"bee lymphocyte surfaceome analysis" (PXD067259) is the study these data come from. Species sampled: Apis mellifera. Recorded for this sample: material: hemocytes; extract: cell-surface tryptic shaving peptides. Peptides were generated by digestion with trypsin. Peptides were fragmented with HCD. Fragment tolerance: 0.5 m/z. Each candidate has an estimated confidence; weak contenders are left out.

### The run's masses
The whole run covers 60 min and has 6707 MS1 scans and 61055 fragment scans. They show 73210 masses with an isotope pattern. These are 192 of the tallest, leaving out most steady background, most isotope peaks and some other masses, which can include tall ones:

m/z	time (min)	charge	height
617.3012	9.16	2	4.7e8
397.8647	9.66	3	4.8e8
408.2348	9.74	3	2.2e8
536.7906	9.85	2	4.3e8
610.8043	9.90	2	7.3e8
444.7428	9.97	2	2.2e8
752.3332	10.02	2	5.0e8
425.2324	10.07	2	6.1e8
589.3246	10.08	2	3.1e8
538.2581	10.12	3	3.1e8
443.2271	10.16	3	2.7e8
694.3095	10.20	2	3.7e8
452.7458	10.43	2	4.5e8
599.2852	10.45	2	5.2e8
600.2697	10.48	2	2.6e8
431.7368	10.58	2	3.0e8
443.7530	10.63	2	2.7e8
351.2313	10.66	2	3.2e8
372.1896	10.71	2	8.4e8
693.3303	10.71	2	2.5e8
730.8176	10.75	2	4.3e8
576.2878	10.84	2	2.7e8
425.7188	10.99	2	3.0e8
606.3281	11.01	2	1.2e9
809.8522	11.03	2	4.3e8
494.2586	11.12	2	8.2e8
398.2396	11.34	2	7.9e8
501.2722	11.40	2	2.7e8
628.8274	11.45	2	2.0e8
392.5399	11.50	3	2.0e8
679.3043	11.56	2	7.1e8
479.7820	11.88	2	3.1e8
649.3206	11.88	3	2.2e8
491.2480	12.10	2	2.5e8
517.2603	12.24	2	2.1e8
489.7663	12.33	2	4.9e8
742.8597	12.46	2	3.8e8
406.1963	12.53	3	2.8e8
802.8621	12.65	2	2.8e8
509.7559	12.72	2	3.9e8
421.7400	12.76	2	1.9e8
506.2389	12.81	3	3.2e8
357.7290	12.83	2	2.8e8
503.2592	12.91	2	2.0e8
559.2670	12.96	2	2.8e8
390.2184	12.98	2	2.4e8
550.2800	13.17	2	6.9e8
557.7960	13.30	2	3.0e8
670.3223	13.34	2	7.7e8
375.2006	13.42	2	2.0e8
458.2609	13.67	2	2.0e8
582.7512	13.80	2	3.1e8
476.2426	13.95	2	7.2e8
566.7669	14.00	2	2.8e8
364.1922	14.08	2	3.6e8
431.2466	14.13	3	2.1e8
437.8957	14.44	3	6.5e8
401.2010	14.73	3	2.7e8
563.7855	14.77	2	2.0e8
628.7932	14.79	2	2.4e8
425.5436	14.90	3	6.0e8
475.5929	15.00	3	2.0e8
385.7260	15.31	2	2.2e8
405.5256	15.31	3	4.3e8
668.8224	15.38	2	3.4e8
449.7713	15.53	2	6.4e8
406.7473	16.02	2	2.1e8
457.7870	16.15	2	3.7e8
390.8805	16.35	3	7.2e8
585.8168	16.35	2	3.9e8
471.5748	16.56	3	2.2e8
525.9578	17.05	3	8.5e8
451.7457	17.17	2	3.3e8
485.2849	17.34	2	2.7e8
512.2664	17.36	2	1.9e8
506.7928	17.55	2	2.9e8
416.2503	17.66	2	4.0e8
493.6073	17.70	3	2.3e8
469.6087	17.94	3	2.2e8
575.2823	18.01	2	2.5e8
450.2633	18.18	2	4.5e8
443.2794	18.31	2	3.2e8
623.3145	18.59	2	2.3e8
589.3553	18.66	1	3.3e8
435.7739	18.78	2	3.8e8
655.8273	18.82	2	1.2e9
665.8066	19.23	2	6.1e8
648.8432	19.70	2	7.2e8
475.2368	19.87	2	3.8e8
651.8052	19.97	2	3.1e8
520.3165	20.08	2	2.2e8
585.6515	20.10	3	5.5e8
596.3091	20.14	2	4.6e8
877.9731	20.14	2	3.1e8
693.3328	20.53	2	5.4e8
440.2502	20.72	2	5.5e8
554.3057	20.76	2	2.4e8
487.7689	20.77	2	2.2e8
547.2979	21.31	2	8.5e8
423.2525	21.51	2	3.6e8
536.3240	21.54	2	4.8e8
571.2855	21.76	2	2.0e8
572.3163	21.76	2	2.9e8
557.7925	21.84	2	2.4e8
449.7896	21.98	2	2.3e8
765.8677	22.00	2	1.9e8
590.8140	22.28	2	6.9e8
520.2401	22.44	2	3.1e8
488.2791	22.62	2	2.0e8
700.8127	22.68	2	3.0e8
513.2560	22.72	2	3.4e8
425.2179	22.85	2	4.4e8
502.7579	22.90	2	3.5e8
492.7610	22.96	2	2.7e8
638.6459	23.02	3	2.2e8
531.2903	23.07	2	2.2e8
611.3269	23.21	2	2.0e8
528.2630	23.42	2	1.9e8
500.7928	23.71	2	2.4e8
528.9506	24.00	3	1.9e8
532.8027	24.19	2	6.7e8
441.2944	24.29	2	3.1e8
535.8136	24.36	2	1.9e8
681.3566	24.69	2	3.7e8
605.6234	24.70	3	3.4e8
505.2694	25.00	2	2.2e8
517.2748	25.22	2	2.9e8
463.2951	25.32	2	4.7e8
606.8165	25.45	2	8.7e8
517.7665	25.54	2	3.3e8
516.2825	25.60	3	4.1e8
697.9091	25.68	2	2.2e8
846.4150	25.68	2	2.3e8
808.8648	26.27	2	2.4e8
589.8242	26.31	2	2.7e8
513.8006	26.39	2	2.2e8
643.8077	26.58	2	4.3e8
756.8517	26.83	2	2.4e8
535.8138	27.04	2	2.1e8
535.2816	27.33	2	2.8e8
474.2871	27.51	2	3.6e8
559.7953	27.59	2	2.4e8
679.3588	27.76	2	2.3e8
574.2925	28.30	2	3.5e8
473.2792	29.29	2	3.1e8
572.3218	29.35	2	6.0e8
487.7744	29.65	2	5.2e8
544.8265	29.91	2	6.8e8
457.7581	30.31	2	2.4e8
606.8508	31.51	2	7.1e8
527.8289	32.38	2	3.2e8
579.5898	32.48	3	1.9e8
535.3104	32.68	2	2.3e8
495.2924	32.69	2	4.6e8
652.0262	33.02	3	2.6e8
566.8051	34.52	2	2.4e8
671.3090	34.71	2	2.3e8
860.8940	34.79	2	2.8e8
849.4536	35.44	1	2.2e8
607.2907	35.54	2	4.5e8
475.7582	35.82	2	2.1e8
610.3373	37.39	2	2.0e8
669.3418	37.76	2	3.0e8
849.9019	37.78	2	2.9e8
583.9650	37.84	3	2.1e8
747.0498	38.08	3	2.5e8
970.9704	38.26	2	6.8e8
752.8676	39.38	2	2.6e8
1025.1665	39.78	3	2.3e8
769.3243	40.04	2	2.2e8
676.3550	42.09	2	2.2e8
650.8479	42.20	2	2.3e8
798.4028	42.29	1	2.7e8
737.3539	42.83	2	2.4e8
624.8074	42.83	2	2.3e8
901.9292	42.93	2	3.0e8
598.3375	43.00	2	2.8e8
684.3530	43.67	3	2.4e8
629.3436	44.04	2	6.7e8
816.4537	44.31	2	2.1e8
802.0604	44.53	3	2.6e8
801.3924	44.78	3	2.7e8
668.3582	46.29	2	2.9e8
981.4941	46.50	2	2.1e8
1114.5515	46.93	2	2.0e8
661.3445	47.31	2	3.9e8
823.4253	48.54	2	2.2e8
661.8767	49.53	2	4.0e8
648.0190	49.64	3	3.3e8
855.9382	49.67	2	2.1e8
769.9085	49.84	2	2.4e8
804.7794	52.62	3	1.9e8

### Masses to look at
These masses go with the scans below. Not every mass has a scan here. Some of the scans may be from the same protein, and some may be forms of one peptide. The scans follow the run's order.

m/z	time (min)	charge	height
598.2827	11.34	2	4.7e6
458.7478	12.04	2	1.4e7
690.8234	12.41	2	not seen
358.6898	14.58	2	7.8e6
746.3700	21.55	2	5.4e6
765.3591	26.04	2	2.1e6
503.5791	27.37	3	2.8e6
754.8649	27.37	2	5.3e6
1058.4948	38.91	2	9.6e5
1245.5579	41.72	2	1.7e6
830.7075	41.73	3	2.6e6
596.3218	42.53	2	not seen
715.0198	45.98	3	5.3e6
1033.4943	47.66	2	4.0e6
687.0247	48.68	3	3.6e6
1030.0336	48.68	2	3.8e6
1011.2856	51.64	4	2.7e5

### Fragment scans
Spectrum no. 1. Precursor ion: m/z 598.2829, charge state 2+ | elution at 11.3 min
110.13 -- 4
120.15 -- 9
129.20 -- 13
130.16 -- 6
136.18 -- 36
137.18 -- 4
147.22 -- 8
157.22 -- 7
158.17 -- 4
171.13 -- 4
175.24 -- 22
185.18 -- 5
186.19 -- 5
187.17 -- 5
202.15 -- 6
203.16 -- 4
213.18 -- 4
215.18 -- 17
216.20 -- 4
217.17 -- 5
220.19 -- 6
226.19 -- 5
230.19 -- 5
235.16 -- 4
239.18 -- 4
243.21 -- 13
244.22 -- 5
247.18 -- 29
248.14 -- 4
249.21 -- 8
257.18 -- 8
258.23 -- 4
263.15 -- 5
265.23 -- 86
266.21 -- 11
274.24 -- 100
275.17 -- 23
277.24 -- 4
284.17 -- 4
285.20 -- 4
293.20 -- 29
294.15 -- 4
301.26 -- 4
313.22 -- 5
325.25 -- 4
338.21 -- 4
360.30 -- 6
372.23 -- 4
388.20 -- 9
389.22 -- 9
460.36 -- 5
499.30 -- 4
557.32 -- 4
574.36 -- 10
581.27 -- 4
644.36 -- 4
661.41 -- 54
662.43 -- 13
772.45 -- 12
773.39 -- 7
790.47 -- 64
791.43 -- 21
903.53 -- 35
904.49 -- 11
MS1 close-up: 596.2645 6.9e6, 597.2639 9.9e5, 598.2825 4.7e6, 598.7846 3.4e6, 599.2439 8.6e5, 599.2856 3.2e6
Fragment annotation:
mz,ion
175.24,y1
274.24,y2
460.36,y4
574.36,y5
661.41,y6
790.47,y7
903.53,y8
293.20,b2
157.22,y1-H2O
257.18,y2-NH3
372.23,y3-NH3
557.32,y5-NH3
644.36,y6-NH3
772.45,y7-H2O
388.20,b3-H2O
265.23,a2
136.18,Y immonium
662.43,y6 13C
791.43,y7 13C
904.49,y8 13C
Potential peptides:
1) EYIESNADVR: 99%

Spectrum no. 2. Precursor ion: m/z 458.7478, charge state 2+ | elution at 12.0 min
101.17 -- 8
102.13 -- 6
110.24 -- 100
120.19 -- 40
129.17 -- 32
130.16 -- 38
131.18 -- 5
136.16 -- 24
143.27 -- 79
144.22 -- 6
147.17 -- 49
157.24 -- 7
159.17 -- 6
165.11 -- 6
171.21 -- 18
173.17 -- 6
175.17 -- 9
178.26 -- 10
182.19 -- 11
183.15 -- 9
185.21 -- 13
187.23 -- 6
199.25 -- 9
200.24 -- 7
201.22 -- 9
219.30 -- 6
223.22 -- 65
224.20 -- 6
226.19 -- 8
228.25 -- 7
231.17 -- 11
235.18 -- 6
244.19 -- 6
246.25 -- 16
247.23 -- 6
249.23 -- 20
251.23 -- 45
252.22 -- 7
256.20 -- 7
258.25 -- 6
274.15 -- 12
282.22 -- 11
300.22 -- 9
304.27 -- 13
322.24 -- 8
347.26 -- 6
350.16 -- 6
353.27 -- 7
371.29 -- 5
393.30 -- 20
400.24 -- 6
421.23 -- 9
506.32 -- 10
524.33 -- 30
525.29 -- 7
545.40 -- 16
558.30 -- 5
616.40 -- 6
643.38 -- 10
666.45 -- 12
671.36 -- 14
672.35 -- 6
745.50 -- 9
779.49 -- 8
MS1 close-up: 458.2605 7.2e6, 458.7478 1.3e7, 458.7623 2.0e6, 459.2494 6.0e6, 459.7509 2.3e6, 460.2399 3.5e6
Fragment annotation:
mz,ion
147.17,y1
246.25,y2
393.30,y3
666.45,y6
779.49,y7
251.23,b2
322.24,b3
524.33,b5
671.36,b6
129.17,y1-H2O
130.16,y1-NH3
228.25,y2-H2O
304.27,b3-H2O
506.32,b5-H2O
223.22,a2
643.38,a6
120.19,F immonium
525.29,b5 13C
672.35,b6 13C
Potential peptides:
1) HLASDFVK: 99%

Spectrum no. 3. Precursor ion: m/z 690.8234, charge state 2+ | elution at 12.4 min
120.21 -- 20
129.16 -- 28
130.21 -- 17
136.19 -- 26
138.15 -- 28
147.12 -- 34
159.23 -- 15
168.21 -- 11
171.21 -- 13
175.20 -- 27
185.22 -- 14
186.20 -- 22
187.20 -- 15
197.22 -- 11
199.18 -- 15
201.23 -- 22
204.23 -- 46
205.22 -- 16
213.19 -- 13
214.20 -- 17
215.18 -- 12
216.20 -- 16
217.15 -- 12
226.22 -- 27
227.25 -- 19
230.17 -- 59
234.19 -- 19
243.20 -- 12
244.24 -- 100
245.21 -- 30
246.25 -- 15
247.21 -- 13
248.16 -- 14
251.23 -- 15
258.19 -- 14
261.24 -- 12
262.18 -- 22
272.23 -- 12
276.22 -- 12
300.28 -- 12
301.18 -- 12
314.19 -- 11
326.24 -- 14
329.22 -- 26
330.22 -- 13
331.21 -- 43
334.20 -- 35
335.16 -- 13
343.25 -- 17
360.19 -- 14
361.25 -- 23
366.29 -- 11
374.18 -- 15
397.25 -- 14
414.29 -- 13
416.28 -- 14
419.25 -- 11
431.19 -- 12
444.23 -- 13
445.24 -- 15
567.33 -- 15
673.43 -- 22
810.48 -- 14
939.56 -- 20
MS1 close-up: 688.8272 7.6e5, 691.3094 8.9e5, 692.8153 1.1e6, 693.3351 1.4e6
Fragment annotation:
mz,ion
175.20,y1
567.33,y5
810.48,y7
939.56,y8
214.20,b2
329.22,b3
197.22,b2-NH3
186.20,a2
414.29,a4
136.19,Y immonium
Potential peptides:
1) VNDIEQDSAYAR: 85%
2) another sequence or form: 15%

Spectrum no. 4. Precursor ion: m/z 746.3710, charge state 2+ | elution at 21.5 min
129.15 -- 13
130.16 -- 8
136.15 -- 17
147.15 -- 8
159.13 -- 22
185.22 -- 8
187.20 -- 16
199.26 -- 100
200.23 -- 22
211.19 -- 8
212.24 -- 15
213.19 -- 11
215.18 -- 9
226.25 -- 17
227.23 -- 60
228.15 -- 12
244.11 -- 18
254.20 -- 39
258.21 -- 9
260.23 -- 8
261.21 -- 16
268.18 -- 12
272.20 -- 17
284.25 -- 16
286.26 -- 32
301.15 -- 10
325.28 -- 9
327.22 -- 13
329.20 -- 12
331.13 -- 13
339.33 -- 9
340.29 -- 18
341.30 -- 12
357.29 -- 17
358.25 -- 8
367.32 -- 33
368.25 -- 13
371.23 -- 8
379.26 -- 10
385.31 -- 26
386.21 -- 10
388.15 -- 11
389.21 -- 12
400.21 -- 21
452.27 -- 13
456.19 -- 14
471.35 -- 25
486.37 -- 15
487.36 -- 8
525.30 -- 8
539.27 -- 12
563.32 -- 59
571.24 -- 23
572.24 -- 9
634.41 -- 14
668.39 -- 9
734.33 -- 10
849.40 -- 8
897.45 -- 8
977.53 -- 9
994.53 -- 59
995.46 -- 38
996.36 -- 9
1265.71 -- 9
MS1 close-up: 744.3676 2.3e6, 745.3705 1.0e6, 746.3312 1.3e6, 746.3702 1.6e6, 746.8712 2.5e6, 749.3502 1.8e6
Fragment annotation:
mz,ion
147.15,y1
261.21,y2
539.27,y4
668.39,y5
897.45,y7
994.53,y8
1265.71,y11
227.23,b2
284.25,b3
385.31,b4
129.15,y1-H2O
367.32,b4-H2O
199.26,a2
357.29,a4
136.15,Y immonium
386.21,b4 13C
995.46,y8 13C
Potential peptides:
1) LIGTIPNDEDYNK: 99%

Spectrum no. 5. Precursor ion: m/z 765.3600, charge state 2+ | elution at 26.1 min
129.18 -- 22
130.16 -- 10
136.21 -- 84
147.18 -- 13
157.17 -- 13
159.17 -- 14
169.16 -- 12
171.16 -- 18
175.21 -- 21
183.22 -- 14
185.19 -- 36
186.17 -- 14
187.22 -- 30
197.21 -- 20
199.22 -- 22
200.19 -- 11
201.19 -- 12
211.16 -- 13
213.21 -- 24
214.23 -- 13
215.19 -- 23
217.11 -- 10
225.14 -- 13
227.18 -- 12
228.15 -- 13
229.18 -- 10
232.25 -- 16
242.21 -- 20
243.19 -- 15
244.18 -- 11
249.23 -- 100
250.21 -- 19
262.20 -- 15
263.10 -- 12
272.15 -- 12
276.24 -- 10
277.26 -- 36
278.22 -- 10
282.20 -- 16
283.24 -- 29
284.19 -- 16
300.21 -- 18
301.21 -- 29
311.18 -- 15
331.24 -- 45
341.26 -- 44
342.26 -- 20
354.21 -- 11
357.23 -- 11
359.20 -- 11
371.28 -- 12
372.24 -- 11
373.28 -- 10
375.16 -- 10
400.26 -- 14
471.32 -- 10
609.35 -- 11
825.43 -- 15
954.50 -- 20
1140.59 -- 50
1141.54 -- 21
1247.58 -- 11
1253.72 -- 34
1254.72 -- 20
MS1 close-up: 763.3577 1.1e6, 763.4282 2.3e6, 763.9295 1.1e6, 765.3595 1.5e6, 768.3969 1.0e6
Fragment annotation:
mz,ion
175.21,y1
232.25,y2
331.24,y3
609.35,y5
825.43,y7
954.50,y8
1140.59,y10
1253.72,y11
277.26,b2
157.17,y1-H2O
215.19,y2-NH3
249.23,a2
1141.54,y10 13C
1254.72,y11 13C
Potential peptides:
1) YILGEESEYDVGR: 99%

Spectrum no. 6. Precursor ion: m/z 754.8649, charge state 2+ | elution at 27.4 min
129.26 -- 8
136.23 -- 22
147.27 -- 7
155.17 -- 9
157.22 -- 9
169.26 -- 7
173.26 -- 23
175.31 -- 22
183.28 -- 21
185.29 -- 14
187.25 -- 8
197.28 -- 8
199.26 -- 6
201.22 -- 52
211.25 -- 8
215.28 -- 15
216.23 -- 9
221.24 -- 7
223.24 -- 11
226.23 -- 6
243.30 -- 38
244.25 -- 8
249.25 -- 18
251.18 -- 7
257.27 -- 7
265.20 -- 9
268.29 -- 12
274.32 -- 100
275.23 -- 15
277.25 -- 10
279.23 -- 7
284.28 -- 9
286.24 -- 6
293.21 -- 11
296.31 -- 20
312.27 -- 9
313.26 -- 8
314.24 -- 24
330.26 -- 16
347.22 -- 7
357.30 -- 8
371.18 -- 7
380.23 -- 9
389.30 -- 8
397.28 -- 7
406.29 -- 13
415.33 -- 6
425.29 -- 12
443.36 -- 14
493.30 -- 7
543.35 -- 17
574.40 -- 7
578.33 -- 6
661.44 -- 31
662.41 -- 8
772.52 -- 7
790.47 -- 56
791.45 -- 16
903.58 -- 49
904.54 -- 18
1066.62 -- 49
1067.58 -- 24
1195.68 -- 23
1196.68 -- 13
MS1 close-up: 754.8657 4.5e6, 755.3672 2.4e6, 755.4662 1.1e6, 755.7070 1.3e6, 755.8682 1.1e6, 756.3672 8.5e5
Against scan 1, this peptide measures about 313.16 Da heavier. Recurring here: scan 1's y1, y2, y5, y6, y7 and y8.
Fragment annotation:
mz,ion
175.31,y1
274.32,y2
389.30,y3
574.40,y5
661.44,y6
790.47,y7
903.58,y8
1066.62,y9
1195.68,y10
201.22,b2
314.24,b3
443.36,b4
157.22,y1-H2O
257.27,y2-NH3
772.52,y7-H2O
183.28,b2-H2O
296.31,b3-H2O
425.29,b4-H2O
173.26,a2
286.24,a3
415.33,a4
578.33,a5
136.23,Y immonium
662.41,y6 13C
791.45,y7 13C
904.54,y8 13C
1067.58,y9 13C
1196.68,y10 13C
Potential peptides:
1) EALEYIESNADVR: 99%

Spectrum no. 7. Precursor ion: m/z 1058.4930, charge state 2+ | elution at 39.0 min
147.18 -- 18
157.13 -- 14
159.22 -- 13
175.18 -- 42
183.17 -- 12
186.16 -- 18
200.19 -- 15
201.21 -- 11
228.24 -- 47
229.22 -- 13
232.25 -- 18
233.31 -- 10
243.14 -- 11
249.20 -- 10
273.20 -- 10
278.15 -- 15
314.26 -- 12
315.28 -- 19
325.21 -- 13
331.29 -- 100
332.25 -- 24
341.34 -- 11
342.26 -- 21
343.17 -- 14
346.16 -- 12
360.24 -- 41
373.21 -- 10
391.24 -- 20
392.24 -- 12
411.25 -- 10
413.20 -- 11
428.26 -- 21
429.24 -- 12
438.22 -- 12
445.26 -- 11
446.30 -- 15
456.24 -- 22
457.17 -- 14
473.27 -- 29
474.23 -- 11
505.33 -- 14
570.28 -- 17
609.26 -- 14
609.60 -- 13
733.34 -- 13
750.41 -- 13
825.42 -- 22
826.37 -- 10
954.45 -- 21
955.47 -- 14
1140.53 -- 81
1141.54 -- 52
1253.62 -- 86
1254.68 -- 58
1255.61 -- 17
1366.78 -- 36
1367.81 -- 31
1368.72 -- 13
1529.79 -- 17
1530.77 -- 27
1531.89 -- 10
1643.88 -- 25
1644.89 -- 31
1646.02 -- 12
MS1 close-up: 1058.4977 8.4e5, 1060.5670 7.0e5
Against scan 5, the neutral mass is about 586.27 Da heavier. Shared peaks include that scan's y2, y3, y5, y7, y8, y10 and y11.
Fragment annotation:
mz,ion
232.25,y2
331.29,y3
446.30,y4
609.26,y5
825.42,y7
954.45,y8
1140.53,y10
1253.62,y11
1366.78,y12
1529.79,y13
1643.88,y14
360.24,b4
473.27,b5
750.41,b7
314.26,y3-NH3
428.26,y4-H2O
228.24,b3-H2O
342.26,b4-H2O
456.24,b5-NH3
570.28,b6-NH3
733.34,b7-NH3
147.18,a2
445.26,a5
157.13,b2-H2O or y1-H2O
175.18,y1 or b2
474.23,b5 13C
826.37,y7 13C
955.47,y8 13C
1141.54,y10 13C
1254.68,y11 13C
1367.81,y12 13C
1644.89,y14 13C
Potential peptides:
1) SSANINYILGEESEYDVGR: 99%

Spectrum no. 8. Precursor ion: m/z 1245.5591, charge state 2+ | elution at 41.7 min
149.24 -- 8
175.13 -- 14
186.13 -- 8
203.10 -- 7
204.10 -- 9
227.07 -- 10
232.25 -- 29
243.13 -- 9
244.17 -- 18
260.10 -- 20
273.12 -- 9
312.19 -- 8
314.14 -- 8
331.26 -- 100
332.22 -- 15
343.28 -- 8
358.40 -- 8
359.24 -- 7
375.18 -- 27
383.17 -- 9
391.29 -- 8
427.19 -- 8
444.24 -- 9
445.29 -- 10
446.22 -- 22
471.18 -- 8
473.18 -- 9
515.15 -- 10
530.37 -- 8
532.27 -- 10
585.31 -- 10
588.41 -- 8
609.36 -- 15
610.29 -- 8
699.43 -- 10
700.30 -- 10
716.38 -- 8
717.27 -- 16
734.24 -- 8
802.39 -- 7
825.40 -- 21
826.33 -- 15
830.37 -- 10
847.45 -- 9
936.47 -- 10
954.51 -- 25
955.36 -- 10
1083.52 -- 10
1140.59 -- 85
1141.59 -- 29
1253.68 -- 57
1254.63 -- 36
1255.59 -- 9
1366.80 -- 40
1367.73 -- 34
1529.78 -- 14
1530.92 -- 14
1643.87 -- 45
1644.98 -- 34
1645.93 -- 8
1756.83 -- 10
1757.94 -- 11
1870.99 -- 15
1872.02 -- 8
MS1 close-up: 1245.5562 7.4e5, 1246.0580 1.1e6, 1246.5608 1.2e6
Relative to scan 7, the neutral mass is about 374.13 Da heavier. Recurring here: scan 7's y5, y7, y8, y10, y11, y12, y13 and y14. Moved by the same mass: scan 7's b4 to 734.24 (b7 here), b5 to 847.45 (b8 here).
Fragment annotation:
mz,ion
175.13,y1
232.25,y2
331.26,y3
446.22,y4
609.36,y5
825.40,y7
954.51,y8
1083.52,y9
1140.59,y10
1253.68,y11
1366.80,y12
1529.78,y13
1643.87,y14
1756.83,y15
1870.99,y16
260.10,b2
375.18,b3
734.24,b7
847.45,b8
314.14,y3-NH3
243.13,b2-NH3
444.24,b4-H2O
445.29,b4-NH3
532.27,b5-NH3
716.38,b7-H2O
717.27,b7-NH3
830.37,b8-NH3
826.33,y7 13C
955.36,y8 13C
1141.59,y10 13C
1254.63,y11 13C
1367.73,y12 13C
1530.92,y13 13C
1644.98,y14 13C
1757.94,y15 13C
1872.02,y16 13C
Potential peptides:
1) MQDSSANINYILGEESEYDVGR: 99%

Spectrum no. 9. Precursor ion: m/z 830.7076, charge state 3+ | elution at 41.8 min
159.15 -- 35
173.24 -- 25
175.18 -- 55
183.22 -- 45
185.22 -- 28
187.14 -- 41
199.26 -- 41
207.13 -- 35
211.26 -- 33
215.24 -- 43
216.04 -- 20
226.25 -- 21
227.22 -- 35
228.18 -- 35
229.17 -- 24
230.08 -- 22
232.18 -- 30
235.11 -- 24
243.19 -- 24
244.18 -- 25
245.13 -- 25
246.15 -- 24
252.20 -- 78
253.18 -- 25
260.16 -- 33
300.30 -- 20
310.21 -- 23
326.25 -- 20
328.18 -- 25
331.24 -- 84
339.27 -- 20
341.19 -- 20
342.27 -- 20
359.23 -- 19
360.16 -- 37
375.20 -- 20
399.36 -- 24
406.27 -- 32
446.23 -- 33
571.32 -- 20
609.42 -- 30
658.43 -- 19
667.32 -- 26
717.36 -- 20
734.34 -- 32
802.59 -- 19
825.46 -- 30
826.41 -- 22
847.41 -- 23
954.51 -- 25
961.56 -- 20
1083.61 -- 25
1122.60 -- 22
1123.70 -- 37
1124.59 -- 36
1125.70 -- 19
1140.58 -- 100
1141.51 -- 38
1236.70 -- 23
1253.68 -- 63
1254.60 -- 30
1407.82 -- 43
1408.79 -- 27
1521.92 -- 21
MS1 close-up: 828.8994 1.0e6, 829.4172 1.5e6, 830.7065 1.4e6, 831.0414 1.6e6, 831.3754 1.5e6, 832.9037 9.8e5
Same neutral mass as scan 8, in a different charge state and at about the same time. The peaks in common include that scan's y3, y4, y5, y7, y8, y9, y10 and y11.
Fragment annotation:
mz,ion
175.18,y1
232.18,y2
331.24,y3
446.23,y4
609.42,y5
825.46,y7
954.51,y8
1083.61,y9
1140.58,y10
1253.68,y11
260.16,b2
375.20,b3
734.34,b7
847.41,b8
961.56,b9
1407.82,b13
215.24,y2-NH3
1122.60,y10-H2O
243.19,b2-NH3
717.36,b7-NH3
1141.51,y10 13C
1254.60,y11 13C
1408.79,b13 13C
Potential peptides:
1) MQDSSANINYILGEESEYDVGR: 99%

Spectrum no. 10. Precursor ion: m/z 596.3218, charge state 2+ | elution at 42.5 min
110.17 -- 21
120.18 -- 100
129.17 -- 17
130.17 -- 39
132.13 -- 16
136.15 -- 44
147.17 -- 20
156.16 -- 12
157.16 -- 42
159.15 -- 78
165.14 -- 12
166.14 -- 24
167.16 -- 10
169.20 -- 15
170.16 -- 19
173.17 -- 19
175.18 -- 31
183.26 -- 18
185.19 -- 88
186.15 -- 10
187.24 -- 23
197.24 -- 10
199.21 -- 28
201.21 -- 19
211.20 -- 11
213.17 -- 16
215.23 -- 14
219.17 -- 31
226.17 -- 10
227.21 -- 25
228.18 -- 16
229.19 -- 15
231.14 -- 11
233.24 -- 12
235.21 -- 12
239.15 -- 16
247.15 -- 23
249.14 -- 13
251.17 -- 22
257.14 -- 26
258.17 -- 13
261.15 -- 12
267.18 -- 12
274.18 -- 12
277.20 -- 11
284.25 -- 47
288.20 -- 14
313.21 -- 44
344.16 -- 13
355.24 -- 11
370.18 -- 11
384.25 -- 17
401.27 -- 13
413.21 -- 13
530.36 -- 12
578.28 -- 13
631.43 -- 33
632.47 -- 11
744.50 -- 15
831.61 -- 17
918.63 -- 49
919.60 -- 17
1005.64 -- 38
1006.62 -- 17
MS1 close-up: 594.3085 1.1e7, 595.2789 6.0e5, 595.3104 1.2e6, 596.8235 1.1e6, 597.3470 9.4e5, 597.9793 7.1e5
Fragment annotation:
mz,ion
175.18,y1
288.20,y2
401.27,y3
530.36,y4
631.43,y5
744.50,y6
831.61,y7
918.63,y8
1005.64,y9
274.18,b2
157.16,y1-H2O
384.25,y3-NH3
632.47,y5 13C
919.60,y8 13C
1006.62,y9 13C
Potential peptides:
1) WSSSLTELLR: 99%

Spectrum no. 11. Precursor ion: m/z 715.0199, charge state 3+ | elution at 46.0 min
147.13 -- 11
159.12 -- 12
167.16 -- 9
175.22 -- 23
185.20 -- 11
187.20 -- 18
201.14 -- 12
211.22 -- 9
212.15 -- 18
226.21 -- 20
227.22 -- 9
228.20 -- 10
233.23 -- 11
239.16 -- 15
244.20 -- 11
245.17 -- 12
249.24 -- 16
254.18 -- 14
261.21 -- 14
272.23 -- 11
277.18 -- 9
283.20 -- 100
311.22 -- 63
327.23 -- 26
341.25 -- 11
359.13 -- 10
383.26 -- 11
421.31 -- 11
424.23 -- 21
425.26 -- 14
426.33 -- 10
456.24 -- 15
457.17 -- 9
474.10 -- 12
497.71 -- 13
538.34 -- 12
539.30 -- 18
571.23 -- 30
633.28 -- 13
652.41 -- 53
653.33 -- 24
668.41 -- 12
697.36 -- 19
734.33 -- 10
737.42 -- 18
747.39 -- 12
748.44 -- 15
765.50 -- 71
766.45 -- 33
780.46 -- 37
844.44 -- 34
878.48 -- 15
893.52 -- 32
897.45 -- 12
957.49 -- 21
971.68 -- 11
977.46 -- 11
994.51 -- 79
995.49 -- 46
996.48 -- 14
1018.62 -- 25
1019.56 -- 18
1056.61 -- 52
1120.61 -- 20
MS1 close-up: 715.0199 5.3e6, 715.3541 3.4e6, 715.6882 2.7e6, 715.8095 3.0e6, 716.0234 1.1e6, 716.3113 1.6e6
Compared with scan 4, this peptide measures about 651.31 Da heavier. Shared peaks include scan 4's y1, y2, y4, y5, y7 and y8. Shifted by that mass: scan 4's b2 to 878.48 (b7 here).
Fragment annotation:
mz,ion
147.13,y1
261.21,y2
424.23,y3
539.30,y4
668.41,y5
897.45,y7
994.51,y8
633.28,y11 2+
239.16,b2
538.34,b4
652.41,b5
765.50,b6
383.26,b6 2+
878.48,b7
244.20,y2-NH3
977.46,y8-NH3
748.44,b6-NH3
1018.62,b9-H2O
211.22,a2
159.12,W immonium
653.33,b5 13C
766.45,b6 13C
995.49,y8 13C
1019.56,b9-H2O 13C
Potential peptides:
1) HTWLNLIGTIPNDEDYNK: 99%

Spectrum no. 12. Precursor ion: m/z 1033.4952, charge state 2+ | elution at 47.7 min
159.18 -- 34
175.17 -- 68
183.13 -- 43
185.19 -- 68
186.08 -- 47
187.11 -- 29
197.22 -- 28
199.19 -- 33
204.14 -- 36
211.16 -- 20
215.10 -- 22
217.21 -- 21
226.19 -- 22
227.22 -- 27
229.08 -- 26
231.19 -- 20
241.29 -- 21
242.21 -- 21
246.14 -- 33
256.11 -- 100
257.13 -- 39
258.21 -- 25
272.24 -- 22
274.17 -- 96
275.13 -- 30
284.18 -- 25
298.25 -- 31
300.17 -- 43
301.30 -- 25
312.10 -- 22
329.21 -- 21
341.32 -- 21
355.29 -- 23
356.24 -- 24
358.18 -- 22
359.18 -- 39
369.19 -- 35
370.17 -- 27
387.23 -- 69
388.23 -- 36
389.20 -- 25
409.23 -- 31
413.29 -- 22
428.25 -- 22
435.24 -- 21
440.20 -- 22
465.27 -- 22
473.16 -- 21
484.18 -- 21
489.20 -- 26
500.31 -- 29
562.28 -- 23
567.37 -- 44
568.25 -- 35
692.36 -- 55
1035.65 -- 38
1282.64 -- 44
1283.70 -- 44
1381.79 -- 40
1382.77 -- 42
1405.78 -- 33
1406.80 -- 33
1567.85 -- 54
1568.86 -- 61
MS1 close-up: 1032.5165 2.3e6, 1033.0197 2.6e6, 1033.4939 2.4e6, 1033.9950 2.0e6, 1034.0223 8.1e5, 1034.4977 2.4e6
Fragment annotation:
mz,ion
409.23,y3
567.37,y5
274.17,b3
387.23,b4
500.31,b5
229.08,y2-NH3
185.19,b2-H2O
256.11,b3-H2O
369.19,b4-H2O
1568.86,b14-H2O
175.17,y1 or a2
246.14,y2 or a3
159.18,W immonium
Potential peptides:
1) DSAIIWVNDIEQDSAYAR: 90%

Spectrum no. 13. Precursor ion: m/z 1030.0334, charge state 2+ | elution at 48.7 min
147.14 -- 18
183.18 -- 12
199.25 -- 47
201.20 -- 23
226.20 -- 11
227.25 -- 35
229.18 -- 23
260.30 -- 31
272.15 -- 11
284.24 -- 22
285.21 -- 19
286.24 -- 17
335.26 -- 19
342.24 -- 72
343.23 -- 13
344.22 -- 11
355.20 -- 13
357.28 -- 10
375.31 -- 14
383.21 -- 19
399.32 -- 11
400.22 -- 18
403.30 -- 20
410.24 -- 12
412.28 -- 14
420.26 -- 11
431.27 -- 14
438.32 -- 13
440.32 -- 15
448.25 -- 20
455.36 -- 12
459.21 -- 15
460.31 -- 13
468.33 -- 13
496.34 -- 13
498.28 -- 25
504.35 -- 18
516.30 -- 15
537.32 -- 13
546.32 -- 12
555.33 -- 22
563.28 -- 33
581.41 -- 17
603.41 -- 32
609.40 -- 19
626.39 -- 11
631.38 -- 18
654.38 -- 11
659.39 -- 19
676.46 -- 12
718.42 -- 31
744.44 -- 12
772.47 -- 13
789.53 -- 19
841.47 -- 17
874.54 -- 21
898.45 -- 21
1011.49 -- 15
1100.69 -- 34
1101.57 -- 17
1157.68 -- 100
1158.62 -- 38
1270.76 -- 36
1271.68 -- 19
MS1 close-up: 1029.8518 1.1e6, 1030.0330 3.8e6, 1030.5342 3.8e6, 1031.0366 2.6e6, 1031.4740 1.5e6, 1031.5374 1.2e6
Fragment annotation:
mz,ion
147.14,y1
260.30,y2
375.31,y3
504.35,y4
603.41,y5
718.42,y6
874.54,y8
1100.69,y10
1157.68,y11
1270.76,y12
227.25,b2
342.24,b3
455.36,b4
626.39,b6
789.53,b7
357.28,y3-H2O
609.40,b6-NH3
772.47,b7-NH3
199.25,a2
1101.57,y10 13C
1158.62,y11 13C
1271.68,y12 13C
Potential peptides:
1) LIDLGNYIGPEGVDVEDIK: 99%

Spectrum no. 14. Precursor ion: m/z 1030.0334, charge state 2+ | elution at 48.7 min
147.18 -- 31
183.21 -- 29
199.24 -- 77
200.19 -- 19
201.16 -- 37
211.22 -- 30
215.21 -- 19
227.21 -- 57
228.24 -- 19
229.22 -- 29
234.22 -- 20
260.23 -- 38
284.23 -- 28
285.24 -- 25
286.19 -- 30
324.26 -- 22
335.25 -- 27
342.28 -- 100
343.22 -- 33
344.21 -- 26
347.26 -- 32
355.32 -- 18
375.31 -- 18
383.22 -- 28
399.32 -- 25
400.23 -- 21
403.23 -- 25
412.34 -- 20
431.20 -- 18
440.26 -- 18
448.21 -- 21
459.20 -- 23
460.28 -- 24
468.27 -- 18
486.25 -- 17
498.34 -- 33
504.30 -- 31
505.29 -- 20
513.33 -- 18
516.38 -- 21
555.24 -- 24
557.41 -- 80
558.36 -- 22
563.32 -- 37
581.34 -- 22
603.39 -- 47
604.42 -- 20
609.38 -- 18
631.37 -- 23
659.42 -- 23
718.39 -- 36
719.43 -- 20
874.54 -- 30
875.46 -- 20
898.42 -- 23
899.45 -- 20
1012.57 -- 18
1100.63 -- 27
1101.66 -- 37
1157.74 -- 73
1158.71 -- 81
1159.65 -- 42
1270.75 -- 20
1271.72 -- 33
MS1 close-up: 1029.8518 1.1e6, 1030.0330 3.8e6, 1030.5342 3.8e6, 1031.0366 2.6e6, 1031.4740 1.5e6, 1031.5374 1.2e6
Same precursor as scan 13 and at about the same time. The peaks in common include scan 13's y3, y4, y5, y6, y8, y10, y11 and y12.
Fragment annotation:
mz,ion
147.18,y1
260.23,y2
375.31,y3
504.30,y4
603.39,y5
718.39,y6
874.54,y8
1100.63,y10
1157.74,y11
1270.75,y12
227.21,b2
342.28,b3
486.25,y4-H2O
324.26,b3-H2O
609.38,b6-NH3
199.24,a2
604.42,y5 13C
719.43,y6 13C
875.46,y8 13C
Potential peptides:
1) LIDLGNYIGPEGVDVEDIK: 99%

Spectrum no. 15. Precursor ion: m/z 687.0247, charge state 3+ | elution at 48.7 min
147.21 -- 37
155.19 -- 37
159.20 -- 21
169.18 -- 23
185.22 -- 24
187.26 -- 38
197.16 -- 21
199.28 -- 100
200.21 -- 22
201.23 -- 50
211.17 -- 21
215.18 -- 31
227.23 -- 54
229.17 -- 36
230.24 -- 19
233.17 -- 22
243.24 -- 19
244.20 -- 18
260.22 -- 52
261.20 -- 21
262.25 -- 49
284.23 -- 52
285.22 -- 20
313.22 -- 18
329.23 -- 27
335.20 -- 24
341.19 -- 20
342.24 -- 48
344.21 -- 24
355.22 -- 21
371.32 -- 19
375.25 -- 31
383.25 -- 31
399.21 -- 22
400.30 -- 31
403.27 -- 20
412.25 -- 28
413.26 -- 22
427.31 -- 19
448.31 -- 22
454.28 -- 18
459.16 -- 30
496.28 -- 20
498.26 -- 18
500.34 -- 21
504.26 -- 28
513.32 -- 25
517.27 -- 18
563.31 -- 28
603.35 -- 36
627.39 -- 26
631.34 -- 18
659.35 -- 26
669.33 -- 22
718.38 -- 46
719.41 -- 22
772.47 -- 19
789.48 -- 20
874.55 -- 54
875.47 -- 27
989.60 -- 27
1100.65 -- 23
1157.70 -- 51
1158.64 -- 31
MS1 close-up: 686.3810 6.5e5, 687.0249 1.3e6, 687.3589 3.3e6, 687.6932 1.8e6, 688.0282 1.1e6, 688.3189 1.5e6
The same neutral mass as scan 13, in a different charge state and at about the same time. Shared peaks include scan 13's y2, y3, y4, y5, y6, y8, y10 and y11.
Fragment annotation:
mz,ion
147.21,y1
260.22,y2
375.25,y3
504.26,y4
603.35,y5
718.38,y6
874.55,y8
1100.65,y10
1157.70,y11
227.23,b2
342.24,b3
789.48,b7
243.24,y2-NH3
772.47,b7-NH3
199.28,a2
427.31,a4
719.41,y6 13C
875.47,y8 13C
1158.64,y11 13C
Potential peptides:
1) LIDLGNYIGPEGVDVEDIK: 99%

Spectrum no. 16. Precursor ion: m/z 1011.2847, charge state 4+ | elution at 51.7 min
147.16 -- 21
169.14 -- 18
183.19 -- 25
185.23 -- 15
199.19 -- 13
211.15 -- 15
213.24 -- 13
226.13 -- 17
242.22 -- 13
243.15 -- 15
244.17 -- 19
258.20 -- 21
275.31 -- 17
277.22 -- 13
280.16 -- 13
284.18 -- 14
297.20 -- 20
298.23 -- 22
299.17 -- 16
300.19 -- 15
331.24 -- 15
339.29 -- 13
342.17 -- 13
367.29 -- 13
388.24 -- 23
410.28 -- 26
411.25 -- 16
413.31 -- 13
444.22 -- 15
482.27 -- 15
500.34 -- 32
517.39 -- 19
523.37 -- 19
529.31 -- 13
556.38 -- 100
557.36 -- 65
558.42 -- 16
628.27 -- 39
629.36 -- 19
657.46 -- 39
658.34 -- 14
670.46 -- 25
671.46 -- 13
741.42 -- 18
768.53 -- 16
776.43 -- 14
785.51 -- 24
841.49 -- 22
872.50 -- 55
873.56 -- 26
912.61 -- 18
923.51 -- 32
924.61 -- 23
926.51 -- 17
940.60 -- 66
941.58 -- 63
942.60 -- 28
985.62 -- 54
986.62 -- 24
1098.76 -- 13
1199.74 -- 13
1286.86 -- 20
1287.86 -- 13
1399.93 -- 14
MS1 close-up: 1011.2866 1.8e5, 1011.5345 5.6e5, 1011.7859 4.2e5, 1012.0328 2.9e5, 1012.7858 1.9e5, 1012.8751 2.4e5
Fragment annotation:
mz,ion
147.16,y1
275.31,y2
388.24,y3
556.38,y5
657.46,y6
785.51,y7
872.50,y8
985.62,y9
1199.74,y11
1286.86,y12
1399.93,y13
444.22,b4
670.46,b6
841.49,b8
940.60,b9
258.20,y2-NH3
768.53,y7-NH3
923.51,b9-NH3
912.61,a9
1098.76,y10 or b21-H2O 2+
658.34,y6 13C
671.46,b6 13C
873.56,y8 13C
924.61,b9-NH3 13C
986.62,y9 13C
1287.86,y12 13C
Potential peptides:
1) FPQALLNGVPLSSDQLNANSFEEAVLSTIISQTPALQK via the M+1 peak: 75%
2) FPQALLN[+0.9840]GVPLSSDQLNANSFEEAVLSTIISQTPALQK: 10%
3) another sequence or form: 15%

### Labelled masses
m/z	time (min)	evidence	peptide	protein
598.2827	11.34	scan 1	EYIESNADVR	UDP-glucose:glycoprotein glucosyltransferase isoform X1 (A0A7M7ISX2)
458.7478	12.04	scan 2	HLASDFVK	UDP-glucose:glycoprotein glucosyltransferase isoform X1 (A0A7M7ISX2)
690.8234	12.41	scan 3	VNDIEQDSAYAR	UDP-glucose:glycoprotein glucosyltransferase isoform X1 (A0A7M7ISX2)
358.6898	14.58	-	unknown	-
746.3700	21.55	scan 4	LIGTIPNDEDYNK	UDP-glucose:glycoprotein glucosyltransferase isoform X1 (A0A7M7ISX2)
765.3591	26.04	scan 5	YILGEESEYDVGR	UDP-glucose:glycoprotein glucosyltransferase isoform X1 (A0A7M7ISX2)
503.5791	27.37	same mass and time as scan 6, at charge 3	EALEYIESNADVR	UDP-glucose:glycoprotein glucosyltransferase isoform X1 (A0A7M7ISX2)
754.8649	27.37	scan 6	EALEYIESNADVR	UDP-glucose:glycoprotein glucosyltransferase isoform X1 (A0A7M7ISX2)
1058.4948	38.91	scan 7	SSANINYILGEESEYDVGR	UDP-glucose:glycoprotein glucosyltransferase isoform X1 (A0A7M7ISX2)
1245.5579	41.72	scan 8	MQDSSANINYILGEESEYDVGR	UDP-glucose:glycoprotein glucosyltransferase isoform X1 (A0A7M7ISX2)
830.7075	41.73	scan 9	MQDSSANINYILGEESEYDVGR	UDP-glucose:glycoprotein glucosyltransferase isoform X1 (A0A7M7ISX2)
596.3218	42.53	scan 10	WSSSLTELLR	UDP-glucose:glycoprotein glucosyltransferase isoform X1 (A0A7M7ISX2)
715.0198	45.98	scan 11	HTWLNLIGTIPNDEDYNK	UDP-glucose:glycoprotein glucosyltransferase isoform X1 (A0A7M7ISX2)
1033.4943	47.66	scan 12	DSAIIWVNDIEQDSAYAR	UDP-glucose:glycoprotein glucosyltransferase isoform X1 (A0A7M7ISX2)
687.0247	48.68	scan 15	LIDLGNYIGPEGVDVEDIK	UDP-glucose:glycoprotein glucosyltransferase isoform X1 (A0A7M7ISX2)
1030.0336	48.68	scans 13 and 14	LIDLGNYIGPEGVDVEDIK	UDP-glucose:glycoprotein glucosyltransferase isoform X1 (A0A7M7ISX2)
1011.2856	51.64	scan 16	FPQALLNGVPLSSDQLNANSFEEAVLSTIISQTPALQK via the M+1 peak (uncertain)	UDP-glucose:glycoprotein glucosyltransferase isoform X1 (A0A7M7ISX2)

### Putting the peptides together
- Scans 1, 2, 3, 4, 5, 6, 7, 8, 9, 10, 11, 12, 13, 14, 15 and 16: 13 peptides of UDP-glucose:glycoprotein glucosyltransferase isoform X1 (LOC412198, A0A7M7ISX2). These scans cover residues 481-508, 597-615, 620-649, 656-693, 730-747 and 795-807 of its 1563 residues.